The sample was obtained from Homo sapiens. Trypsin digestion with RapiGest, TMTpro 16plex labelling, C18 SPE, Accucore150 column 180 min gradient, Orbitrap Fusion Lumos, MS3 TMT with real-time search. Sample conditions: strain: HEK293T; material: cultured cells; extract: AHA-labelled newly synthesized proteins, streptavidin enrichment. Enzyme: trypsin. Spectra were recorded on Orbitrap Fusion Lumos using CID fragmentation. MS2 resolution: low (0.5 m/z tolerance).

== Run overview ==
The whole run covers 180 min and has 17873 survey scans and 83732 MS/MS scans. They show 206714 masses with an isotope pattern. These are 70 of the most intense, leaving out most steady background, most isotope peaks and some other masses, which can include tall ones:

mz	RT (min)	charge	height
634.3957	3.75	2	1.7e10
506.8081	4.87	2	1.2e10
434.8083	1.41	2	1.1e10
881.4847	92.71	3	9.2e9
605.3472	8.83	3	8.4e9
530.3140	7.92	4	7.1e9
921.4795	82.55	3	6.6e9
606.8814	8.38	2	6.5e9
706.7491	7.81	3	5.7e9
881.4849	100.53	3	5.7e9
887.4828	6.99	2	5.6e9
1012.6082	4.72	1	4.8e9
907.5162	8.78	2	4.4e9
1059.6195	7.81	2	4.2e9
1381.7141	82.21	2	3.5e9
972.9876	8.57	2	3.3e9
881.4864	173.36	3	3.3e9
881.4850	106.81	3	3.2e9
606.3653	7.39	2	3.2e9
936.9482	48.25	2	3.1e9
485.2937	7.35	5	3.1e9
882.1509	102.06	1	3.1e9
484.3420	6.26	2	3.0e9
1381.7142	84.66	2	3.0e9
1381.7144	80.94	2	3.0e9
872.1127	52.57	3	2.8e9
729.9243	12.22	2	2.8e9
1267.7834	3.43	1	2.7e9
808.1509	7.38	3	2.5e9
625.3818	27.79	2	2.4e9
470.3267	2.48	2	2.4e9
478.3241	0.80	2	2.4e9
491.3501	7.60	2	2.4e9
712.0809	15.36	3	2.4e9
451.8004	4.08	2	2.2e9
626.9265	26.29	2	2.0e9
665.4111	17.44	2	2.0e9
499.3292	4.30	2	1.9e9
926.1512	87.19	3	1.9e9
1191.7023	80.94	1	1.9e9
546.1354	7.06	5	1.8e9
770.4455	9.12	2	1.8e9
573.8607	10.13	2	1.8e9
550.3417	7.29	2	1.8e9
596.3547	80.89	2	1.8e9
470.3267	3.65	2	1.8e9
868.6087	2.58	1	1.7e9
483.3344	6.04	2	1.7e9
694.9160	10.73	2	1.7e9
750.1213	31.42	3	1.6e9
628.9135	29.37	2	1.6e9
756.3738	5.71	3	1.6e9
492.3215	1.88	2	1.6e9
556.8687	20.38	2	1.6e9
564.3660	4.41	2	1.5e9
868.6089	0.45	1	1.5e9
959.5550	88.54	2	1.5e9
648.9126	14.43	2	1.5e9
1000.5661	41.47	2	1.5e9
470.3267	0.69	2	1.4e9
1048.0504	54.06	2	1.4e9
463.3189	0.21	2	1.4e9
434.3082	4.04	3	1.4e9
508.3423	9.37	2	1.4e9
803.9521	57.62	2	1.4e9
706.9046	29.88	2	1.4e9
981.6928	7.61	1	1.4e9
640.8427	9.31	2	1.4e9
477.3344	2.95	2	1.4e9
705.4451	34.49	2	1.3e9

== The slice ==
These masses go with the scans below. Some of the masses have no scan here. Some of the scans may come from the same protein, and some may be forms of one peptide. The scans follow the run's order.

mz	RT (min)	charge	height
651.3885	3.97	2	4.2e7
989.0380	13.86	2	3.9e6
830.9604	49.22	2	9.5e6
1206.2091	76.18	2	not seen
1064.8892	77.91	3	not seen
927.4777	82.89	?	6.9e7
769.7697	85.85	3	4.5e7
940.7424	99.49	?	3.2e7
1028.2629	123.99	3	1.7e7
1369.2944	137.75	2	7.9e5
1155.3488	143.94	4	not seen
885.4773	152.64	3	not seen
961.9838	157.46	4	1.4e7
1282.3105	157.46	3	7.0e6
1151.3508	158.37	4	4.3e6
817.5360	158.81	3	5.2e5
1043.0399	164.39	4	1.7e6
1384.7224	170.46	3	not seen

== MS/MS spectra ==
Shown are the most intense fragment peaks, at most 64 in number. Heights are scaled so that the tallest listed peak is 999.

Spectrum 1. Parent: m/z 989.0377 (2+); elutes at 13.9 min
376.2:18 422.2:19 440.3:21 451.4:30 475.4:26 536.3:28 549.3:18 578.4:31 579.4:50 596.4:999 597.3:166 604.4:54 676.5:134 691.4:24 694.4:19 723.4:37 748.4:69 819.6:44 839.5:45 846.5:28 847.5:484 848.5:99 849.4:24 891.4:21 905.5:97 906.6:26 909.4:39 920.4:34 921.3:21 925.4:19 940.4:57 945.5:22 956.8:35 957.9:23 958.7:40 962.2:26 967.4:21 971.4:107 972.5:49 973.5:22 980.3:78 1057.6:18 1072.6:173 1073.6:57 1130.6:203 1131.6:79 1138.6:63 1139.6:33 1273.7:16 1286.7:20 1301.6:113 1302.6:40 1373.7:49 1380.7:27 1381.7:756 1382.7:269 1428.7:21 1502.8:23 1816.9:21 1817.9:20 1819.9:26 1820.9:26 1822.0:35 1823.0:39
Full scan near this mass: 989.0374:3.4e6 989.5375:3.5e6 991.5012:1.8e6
Top hit: (+304.21)-AVESGVPQPPDPPVQR (99%)
Protein: BRCA2 and CDKN1A-interacting protein (BCCIP, Q9P287)
Marked peaks: 596.4 y5; 1381.7 b11; 847.5 b6; 1382.7 b11 M+1; 1130.6 y10; 1072.6 b8; 597.3 y5 M+1; 848.5 b6 M+1; 905.5 y8; 1131.6 y10 M+1; 980.3 precursor-H2O 2+; 748.4 b5; 1073.6 b8 M+1; 604.4 b3; 579.4 y5-NH3; 1373.7 y13; 819.6 a6; 578.4 y5-H2O; 475.4 b2; 906.6 y8 M+1; 691.4 b4; 1502.8 y14; 1286.7 y12; 694.4 y6-NH3; 376.2 b1

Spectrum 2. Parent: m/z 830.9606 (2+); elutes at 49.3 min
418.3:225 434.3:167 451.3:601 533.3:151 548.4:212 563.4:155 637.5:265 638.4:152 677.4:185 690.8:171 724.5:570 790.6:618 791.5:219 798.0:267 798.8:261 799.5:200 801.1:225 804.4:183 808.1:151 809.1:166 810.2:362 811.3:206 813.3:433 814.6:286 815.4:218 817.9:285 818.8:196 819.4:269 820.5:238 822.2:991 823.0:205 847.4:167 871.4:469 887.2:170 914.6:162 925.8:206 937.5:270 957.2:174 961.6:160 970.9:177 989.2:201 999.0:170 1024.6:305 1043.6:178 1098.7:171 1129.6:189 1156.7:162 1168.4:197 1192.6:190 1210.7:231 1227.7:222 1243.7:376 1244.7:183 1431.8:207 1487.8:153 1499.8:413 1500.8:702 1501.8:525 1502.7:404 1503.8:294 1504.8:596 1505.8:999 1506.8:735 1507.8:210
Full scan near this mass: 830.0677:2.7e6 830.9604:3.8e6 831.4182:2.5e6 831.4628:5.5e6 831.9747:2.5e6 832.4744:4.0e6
Top hit: (+304.21)-EENLFSWK(+304.21) (99%)
Protein: Coilin (COIL, P38432)
Marked peaks: 822.2 precursor-H2O 2+; 451.3 y1; 724.5 y3; 871.4 y4; 1024.6 b6; 937.5 b5; 637.5 y2; 1210.7 b7; 1227.7 y7; 1192.6 b7-H2O; 677.4 b3; 1098.7 y6; 434.3 b1; 563.4 b2

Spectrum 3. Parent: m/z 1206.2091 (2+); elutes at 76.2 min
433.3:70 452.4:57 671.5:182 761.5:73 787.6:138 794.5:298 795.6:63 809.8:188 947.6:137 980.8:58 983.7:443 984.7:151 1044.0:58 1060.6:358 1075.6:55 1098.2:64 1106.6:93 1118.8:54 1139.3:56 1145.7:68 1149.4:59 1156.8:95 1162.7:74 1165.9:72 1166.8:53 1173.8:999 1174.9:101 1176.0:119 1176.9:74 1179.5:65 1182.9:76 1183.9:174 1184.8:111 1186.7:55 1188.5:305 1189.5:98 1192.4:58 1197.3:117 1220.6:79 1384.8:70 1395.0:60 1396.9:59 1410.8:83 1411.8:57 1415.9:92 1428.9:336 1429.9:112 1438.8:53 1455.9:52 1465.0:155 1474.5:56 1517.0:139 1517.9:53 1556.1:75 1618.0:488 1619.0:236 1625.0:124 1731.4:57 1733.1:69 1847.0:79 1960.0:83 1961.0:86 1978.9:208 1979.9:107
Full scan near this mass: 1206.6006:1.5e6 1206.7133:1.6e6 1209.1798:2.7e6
Top hit: (+304.21)-FLNDTTK(+304.21)PVGLLLSER (99%)
Protein: BRCA2 and CDKN1A-interacting protein (BCCIP, Q9P287)
Marked peaks: 1618.0 y12; 983.7 y9; 1428.9 b7; 794.5 b4; 1619.0 y12 M+1; 809.8 y12 2+; 984.7 y9 M+1; 1517.0 y11; 787.6 y7; 1625.0 b9; 1197.3 precursor-H2O 2+; 1429.9 b7 M+1; 1415.9 y10; 1961.0 y15 M+1; 1410.8 b7-H2O; 1960.0 y15; 1847.0 y14; 1733.1 y13; 795.6 b4 M+1; 980.8 y15 2+; 452.4 b1; 1517.9 y11 M+1

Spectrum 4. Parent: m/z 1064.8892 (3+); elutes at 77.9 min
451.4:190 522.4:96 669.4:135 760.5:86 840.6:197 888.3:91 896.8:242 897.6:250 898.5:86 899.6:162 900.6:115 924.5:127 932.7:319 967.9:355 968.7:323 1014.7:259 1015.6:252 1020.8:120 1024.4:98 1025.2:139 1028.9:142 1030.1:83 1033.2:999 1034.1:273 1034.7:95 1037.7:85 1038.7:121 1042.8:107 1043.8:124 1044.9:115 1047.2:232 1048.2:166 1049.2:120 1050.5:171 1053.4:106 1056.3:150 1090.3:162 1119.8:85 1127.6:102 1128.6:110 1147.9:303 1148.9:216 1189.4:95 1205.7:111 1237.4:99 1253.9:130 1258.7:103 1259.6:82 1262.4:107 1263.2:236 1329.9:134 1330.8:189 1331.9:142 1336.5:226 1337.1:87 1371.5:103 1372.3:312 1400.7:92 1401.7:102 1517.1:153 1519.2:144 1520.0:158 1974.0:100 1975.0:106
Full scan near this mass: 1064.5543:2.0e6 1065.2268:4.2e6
Top hit: (+304.21)-ALEAAHGPGQ(+0.98)ANQEIAAMIDTEFAK(+304.21) (40%); else (+304.21)-ALEAAHGPGQAN(+0.98)QEIAAMIDTEFAK(+304.21) (30%); else (+304.21)-ALEAAHGPGQANQ(+0.98)EIAAMIDTEFAK(+304.21) (20%)
Protein: TGF-beta-activated kinase 1 and MAP3K7-binding protein 1 (TAB1, Q15750)
Marked peaks for the first candidate: 1033.2 b18 2+; 967.9 b17 2+; 932.7 b16 2+; 1147.9 b20 2+; 1014.7 y6; 897.6 b6; 1336.5 b23 2+; 840.6 b14 2+; 451.4 y1; 899.6 y5; 1090.3 b19 2+; 669.4 y3; 1329.9 y9; 1253.9 b22-H2O 2+; 900.6 y5 M+1; 1258.7 y8; 1127.6 y7; 522.4 y2; 1400.7 y10; 888.3 b15-H2O 2+; 898.5 b6 M+1; 760.5 b5; 1259.6 y8 M+1

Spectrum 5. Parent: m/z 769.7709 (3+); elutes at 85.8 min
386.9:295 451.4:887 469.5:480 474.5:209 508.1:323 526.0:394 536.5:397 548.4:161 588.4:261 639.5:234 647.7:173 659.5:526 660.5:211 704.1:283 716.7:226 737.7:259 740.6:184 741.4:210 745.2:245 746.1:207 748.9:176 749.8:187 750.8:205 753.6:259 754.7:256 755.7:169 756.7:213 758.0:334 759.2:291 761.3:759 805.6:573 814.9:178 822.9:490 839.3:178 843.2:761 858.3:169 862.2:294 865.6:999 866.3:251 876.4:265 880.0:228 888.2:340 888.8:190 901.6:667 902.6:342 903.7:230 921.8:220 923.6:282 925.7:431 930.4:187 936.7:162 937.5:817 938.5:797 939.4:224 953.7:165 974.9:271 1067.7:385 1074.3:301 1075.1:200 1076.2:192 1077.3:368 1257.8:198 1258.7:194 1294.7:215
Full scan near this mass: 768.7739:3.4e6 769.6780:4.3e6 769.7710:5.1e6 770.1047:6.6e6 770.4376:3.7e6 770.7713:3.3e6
Top hit: (+304.21)-IAVALEIGADLPSNHVIDR (99%)
Protein: Protein arginine N-methyltransferase 5 (PRMT5, O14744)
Marked peaks: 937.5 y8; 901.6 b6; 659.5 b4; 526.0 y9 2+; 902.6 b6 M+1; 704.1 y13 2+; 588.4 b3; 753.6 y6; 639.5 y5; 660.5 b4 M+1; 1257.8 b10; 1258.7 b10 M+1; 647.7 y12 2+

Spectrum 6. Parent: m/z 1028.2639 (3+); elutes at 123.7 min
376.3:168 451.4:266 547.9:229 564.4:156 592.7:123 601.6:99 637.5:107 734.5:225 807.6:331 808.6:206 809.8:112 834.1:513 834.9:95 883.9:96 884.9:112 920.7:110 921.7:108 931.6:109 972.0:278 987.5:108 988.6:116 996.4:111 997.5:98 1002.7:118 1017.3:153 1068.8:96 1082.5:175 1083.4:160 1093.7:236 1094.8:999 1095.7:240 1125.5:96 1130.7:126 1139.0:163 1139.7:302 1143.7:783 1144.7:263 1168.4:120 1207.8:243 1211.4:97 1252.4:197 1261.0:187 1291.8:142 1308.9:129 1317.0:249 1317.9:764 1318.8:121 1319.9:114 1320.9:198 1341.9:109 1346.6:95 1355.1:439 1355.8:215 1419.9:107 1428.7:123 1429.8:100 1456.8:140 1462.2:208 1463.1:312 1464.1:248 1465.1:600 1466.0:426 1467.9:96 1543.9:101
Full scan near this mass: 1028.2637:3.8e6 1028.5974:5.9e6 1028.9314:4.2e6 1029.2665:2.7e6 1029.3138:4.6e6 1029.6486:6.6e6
Top hit: (+304.21)-APVNTAELTDLLIQQNHIGSVIK(+304.21) (90%)
Protein: BRCA2 and CDKN1A-interacting protein (BCCIP, Q9P287)
Marked peaks: 807.6 y5; 1139.7 y18-H2O 2+; 451.4 y1; 1317.0 b22 2+; 808.6 y5 M+1; 1082.5 b17 2+ or b8-H2O; 376.3 b1; 1139.0 b18 2+; 564.4 y2; 920.7 y6; 987.5 b7

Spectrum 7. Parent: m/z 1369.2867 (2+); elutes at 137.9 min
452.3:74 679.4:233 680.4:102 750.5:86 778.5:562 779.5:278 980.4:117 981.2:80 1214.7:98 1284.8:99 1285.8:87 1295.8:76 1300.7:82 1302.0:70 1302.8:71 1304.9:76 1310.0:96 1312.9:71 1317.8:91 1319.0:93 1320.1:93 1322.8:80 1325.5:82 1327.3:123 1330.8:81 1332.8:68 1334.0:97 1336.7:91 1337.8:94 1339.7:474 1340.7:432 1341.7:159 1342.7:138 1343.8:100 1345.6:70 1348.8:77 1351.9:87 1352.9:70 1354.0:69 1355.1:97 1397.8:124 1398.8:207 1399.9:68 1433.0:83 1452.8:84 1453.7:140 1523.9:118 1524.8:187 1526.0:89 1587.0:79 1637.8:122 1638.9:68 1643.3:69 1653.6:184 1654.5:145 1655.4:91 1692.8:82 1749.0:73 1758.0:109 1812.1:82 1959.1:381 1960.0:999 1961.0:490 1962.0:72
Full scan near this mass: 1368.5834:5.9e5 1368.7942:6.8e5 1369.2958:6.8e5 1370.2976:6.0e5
Top hit: (+304.21)-FINVPPQIALPMYQ(+0.98)QLQK(+304.21) (25%); else (+304.21)-FINVPPQIALPMYQQ(+0.98)LQK(+304.21) (25%); else (+304.21)-FINVPPQIALPMYQQLQ(+0.98)K(+304.21) (20%)
Protein: BRCA2 and CDKN1A-interacting protein (BCCIP, Q9P287), if the peptide is right
Marked peaks for the first candidate: 1960.0 y14; 778.5 b4; 1961.0 y14 M+1; 1340.7 y8; 779.5 b4 M+1; 679.4 b3; 1524.8 y10; 1341.7 y8 M+1; 1453.7 y9; 1397.8 b10; 1637.8 y11; 680.4 b3 M+1; 1284.8 b9; 1285.8 b9 M+1; 750.5 a4; 1322.8 y8-H2O; 452.3 b1; 1749.0 y12-NH3; 1638.9 y11 M+1

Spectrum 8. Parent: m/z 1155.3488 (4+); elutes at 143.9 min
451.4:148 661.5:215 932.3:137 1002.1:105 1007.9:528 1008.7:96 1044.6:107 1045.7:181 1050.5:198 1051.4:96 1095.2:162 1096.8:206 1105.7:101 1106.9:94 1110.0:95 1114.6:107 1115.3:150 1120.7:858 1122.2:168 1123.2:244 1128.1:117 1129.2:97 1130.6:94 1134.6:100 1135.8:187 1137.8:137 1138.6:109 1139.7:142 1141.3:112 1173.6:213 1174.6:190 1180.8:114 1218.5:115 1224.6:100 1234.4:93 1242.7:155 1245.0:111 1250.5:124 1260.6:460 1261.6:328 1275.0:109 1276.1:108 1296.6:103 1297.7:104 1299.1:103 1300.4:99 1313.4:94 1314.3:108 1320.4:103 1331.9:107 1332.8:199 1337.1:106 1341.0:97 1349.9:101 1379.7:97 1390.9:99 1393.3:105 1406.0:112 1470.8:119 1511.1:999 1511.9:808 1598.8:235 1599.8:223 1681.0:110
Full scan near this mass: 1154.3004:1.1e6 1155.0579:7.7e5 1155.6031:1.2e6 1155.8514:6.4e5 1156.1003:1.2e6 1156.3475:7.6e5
Top hit: (+304.21)-GYEDYLQSPLQPLM(+15.99)DNLESQTYEVFEK(+304.21)DPIK(+304.21) (90%)
Protein: Protein arginine N-methyltransferase 5 (PRMT5, O14744)
Marked peaks: 1511.1 y20 2+; 1120.7 y23 3+; 1007.9 y20 3+; 1260.6 b8; 1261.6 b8 M+1; 1598.8 b11; 1599.8 b11 M+1; 661.5 y3; 1173.6 b7; 1096.8 y13 2+; 1050.5 y21 3+; 1174.6 b7 M+1; 1045.7 b6; 1242.7 b8-H2O; 451.4 y1; 1470.8 b10; 1406.0 y18 2+; 1275.0 y16 2+

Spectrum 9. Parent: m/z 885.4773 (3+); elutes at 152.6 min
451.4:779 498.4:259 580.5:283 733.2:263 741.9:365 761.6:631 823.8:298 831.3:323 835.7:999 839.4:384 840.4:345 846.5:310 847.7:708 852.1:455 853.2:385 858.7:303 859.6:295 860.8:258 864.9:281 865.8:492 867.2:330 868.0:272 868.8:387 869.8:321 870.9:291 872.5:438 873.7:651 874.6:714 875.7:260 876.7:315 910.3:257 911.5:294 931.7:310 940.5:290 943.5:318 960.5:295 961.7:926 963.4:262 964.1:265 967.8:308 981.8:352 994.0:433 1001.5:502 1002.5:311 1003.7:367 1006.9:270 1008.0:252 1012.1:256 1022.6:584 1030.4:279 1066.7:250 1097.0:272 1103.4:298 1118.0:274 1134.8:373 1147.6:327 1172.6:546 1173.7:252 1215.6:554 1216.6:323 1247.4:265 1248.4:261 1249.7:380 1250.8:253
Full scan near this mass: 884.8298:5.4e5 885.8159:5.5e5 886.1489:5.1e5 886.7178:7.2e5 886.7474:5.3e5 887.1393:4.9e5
Top hit: (+304.21)-DLVEISPNPAVTLENFLHWR (99%)
Protein: Disintegrin and metalloproteinase domain-containing protein 15 (ADAM15, Q13444)
Marked peaks: 961.7 b6; 874.6 b5; 847.7 y14 2+; 761.6 b4; 1022.6 b16 2+; 1215.6 y9; 1172.6 b8; 1001.5 y7; 872.5 y6; 741.9 y12 2+; 1147.6 b18 2+; 1216.6 y9 M+1; 1002.5 y7 M+1; 1118.0 y19 2+; 733.2 y12-H2O 2+; 875.7 b5 M+1; 498.4 y3; 1012.1 y17 2+; 1173.7 b8 M+1

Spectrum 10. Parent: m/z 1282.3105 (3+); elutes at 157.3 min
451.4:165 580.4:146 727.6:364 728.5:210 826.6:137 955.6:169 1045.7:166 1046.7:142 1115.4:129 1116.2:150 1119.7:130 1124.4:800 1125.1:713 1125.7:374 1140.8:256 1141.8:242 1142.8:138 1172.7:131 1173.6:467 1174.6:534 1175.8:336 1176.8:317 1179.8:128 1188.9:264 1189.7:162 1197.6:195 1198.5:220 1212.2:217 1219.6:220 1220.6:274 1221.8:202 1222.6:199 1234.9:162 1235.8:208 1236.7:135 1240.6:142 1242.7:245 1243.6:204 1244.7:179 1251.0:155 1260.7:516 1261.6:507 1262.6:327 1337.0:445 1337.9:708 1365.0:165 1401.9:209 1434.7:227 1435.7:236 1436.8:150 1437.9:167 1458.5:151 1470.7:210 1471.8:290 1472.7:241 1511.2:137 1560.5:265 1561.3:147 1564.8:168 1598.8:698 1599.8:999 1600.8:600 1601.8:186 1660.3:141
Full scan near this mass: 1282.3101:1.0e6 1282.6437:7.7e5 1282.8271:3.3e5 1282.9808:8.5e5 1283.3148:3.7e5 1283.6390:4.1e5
Relative to scan 8, the neutral mass is about 773.46 Da lighter. Shared peaks include scan 8's b6, b7, b8, b10, b11 and y1. Moved by the same mass, divided by the ion's charge: scan 8's y20 2+ to 1124.4 (y16 2+ here).
Top hit: (+304.21)-GYEDYLQSPLQPLMDNLESQTYEVFEK(+304.21) (99%)
Protein: Protein arginine N-methyltransferase 5 (PRMT5, O14744)
Marked peaks: 1124.4 y16 2+; 1598.8 b11; 1260.7 b8; 1261.6 b8 M+1; 1173.6 b7; 1337.0 y20 2+; 727.6 y3; 1242.7 b8-H2O; 1435.7 y9 M+1; 1434.7 y9; 1219.6 y7; 1470.7 b10; 728.5 y3 M+1; 1235.8 y18-H2O 2+; 955.6 y5; 1045.7 b6; 451.4 y1; 580.4 y2; 826.6 y4

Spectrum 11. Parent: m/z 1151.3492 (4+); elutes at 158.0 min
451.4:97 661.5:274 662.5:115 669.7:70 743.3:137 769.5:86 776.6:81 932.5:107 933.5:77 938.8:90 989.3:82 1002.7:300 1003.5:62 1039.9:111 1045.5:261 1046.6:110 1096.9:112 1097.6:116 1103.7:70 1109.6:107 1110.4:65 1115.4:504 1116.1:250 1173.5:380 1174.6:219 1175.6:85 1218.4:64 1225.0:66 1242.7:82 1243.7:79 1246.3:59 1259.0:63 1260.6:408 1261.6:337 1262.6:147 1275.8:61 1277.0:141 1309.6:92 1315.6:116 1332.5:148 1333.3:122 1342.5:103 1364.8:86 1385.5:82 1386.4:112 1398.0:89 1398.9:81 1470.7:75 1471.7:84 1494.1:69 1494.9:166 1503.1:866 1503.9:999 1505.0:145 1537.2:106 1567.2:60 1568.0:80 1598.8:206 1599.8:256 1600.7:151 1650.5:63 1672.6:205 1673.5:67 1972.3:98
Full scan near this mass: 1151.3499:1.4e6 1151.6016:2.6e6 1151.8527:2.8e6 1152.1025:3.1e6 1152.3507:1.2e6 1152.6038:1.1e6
Compared with scan 8, the neutral mass is about 16.00 Da lighter. Recurring here: scan 8's b6, b7, b8, b10, b11, y1 and y3. Moved by the same mass, divided by the ion's charge: that scan's y18 2+ to 1398.0, y20 2+ to 1503.1, y23 3+ to 1115.4.
Top hit: (+304.21)-GYEDYLQSPLQPLMDNLESQTYEVFEK(+304.21)DPIK(+304.21) (99%)
Protein: Protein arginine N-methyltransferase 5 (PRMT5, O14744)
Marked peaks: 1503.1 y20 2+; 1115.4 y23 3+; 1260.6 b8; 1173.5 b7; 1261.6 b8 M+1; 661.5 y3; 1045.5 b6; 1599.8 b11 M+1; 1174.6 b7 M+1; 1598.8 b11; 1332.5 y17 2+; 662.5 y3 M+1; 1046.6 b6 M+1; 932.5 b5; 451.4 y1; 1398.0 y18 2+; 769.5 b4; 1471.7 b10 M+1; 776.6 y4; 933.5 b5 M+1; 1470.7 b10; 1567.2 y21 2+

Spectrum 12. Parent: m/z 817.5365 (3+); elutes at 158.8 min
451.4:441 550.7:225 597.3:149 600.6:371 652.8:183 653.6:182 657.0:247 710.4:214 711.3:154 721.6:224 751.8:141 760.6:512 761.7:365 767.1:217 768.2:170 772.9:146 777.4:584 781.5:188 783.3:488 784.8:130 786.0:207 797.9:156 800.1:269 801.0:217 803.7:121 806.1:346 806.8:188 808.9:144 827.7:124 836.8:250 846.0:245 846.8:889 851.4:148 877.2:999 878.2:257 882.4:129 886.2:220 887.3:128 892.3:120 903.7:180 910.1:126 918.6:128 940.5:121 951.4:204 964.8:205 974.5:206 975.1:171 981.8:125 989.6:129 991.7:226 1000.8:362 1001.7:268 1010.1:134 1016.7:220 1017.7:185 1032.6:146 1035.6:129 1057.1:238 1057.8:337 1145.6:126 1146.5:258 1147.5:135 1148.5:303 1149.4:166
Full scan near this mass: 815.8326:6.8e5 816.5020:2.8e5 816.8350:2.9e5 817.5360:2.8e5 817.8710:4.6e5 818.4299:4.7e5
Top hit: (+304.21)-ITVWLDLLK(+304.21)PIVK(+304.21) (98%)
Protein: FERM, ARHGEF and pleckstrin domain-containing protein 1 (FARP1, Q9Y4F1)
Marked peaks: 760.6 y4; 451.4 y1; 600.6 b3-H2O; 1000.8 b12 2+; 710.4 y7 2+; 951.4 b11 2+; 1032.6 b6

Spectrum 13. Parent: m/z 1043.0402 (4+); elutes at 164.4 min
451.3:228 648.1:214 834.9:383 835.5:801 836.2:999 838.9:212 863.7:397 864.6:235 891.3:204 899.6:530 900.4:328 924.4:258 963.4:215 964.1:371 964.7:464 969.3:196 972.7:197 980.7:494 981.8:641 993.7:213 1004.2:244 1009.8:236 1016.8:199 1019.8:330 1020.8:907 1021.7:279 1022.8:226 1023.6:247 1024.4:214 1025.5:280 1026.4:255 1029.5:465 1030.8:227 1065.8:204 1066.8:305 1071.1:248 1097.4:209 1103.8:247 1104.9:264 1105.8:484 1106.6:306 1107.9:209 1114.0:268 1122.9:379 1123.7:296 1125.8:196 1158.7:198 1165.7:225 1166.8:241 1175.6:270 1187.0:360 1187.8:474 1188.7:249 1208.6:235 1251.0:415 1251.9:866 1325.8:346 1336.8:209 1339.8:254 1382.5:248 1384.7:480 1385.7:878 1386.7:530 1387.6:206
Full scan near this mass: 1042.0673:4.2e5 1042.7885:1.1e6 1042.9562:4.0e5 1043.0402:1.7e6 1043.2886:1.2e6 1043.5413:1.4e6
Top hit: (+304.21)-NSEAAM(+15.99)LQELNFGAYLGLPAFLLPLNQEDNTN(+0.98)LAR (15%); else (+304.21)-NSEAAM(+15.99)LQELNFGAYLGLPAFLLPLNQEDN(+0.98)TNLAR (15%); else (+304.21)-NSEAAM(+15.99)LQELNFGAYLGLPAFLLPLNQEDNTNLAR at M+1 (15%); else (+304.21)-NSEAAM(+15.99)LQELNFGAYLGLPAFLLPLNQ(+0.98)EDNTNLAR (15%)
Protein: Protein arginine N-methyltransferase 5 (PRMT5, O14744), if the peptide is right
Marked peaks for the first candidate: 1020.8 y18 2+; 1385.7 y12; 1386.7 y12 M+1; 1105.8 y20 2+; 1251.0 y23 2+; 964.1 y17 2+; 1187.0 y21 2+; 1175.6 y10; 924.4 b6; 1165.7 b8; 1065.8 b17 2+

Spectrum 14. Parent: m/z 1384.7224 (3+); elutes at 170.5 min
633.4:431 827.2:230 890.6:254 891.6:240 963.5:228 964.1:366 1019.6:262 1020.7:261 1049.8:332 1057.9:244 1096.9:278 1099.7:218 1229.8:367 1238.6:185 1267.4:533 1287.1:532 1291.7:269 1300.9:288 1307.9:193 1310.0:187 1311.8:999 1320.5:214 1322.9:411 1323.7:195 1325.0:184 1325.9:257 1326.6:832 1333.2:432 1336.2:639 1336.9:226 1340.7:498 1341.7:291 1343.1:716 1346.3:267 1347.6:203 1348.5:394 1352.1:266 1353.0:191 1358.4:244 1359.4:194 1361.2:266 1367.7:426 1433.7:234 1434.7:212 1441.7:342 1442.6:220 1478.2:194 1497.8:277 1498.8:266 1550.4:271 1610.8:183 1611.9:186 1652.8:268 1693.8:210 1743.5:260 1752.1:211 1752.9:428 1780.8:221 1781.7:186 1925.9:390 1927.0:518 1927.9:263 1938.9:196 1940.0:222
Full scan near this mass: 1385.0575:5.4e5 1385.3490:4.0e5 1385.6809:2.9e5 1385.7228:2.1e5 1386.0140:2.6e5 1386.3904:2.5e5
Top hit: (+304.21)-NSEAAMLQELNFGAYLGLPAFLLPLNQEDNTNLAR (60%)
Protein: Protein arginine N-methyltransferase 5 (PRMT5, O14744), if the peptide is right
Marked peaks: 1927.0 b15-NH3; 1925.9 y17; 1497.8 y13; 1652.8 b12; 1498.8 y13 M+1; 1927.9 b15-NH3 M+1; 1057.9 b17 2+; 1433.7 b24 2+; 827.2 b12 2+; 963.5 y17 2+; 1780.8 b14; 1611.9 y14 M+1; 1781.7 b14 M+1; 1610.8 y14

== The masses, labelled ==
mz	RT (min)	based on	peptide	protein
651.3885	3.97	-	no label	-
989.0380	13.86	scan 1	(+304.21)-AVESGVPQPPDPPVQR	BCCIP
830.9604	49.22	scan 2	(+304.21)-EENLFSWK(+304.21)	COIL
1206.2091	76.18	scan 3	(+304.21)-FLNDTTK(+304.21)PVGLLLSER	BCCIP
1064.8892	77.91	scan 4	(+304.21)-ALEAAHGPGQ(+0.98)ANQEIAAMIDTEFAK(+304.21) (site uncertain)	TAB1
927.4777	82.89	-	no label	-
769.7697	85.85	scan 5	(+304.21)-IAVALEIGADLPSNHVIDR	PRMT5
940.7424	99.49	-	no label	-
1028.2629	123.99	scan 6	(+304.21)-APVNTAELTDLLIQQNHIGSVIK(+304.21)	BCCIP
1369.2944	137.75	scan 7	(+304.21)-FINVPPQIALPMYQ(+0.98)QLQK(+304.21) (only a guess)	BCCIP, if the peptide is right
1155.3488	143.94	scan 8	(+304.21)-GYEDYLQSPLQPLM(+15.99)DNLESQTYEVFEK(+304.21)DPIK(+304.21)	PRMT5
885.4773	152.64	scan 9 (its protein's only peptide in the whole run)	(+304.21)-DLVEISPNPAVTLENFLHWR	ADAM15 (rests on one peptide)
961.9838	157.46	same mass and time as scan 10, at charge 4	(+304.21)-GYEDYLQSPLQPLMDNLESQTYEVFEK(+304.21)	PRMT5
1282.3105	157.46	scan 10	(+304.21)-GYEDYLQSPLQPLMDNLESQTYEVFEK(+304.21)	PRMT5
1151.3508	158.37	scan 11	(+304.21)-GYEDYLQSPLQPLMDNLESQTYEVFEK(+304.21)DPIK(+304.21)	PRMT5
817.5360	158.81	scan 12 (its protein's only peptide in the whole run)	(+304.21)-ITVWLDLLK(+304.21)PIVK(+304.21)	FARP1 (rests on one peptide)
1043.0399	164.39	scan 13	(+304.21)-NSEAAM(+15.99)LQELNFGAYLGLPAFLLPLNQEDNTN(+0.98)LAR (only a guess)	PRMT5, if the peptide is right
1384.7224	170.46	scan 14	(+304.21)-NSEAAMLQELNFGAYLGLPAFLLPLNQEDNTNLAR (uncertain)	PRMT5, if the peptide is right

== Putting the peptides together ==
- Scans 1, 3 and 6: 3 peptides of BRCA2 and CDKN1A-interacting protein (BCCIP, Q9P287). These scans cover residues 9-24, 85-107 and 168-183 of its 314 residues. Scan 7 may belong here too.
- Scans 5, 8, 10 and 11: 3 peptides of Protein arginine N-methyltransferase 5 (PRMT5, O14744). These scans cover residues 202-220 and 303-333 of its 637 residues. Scans 13 and 14 may belong here too.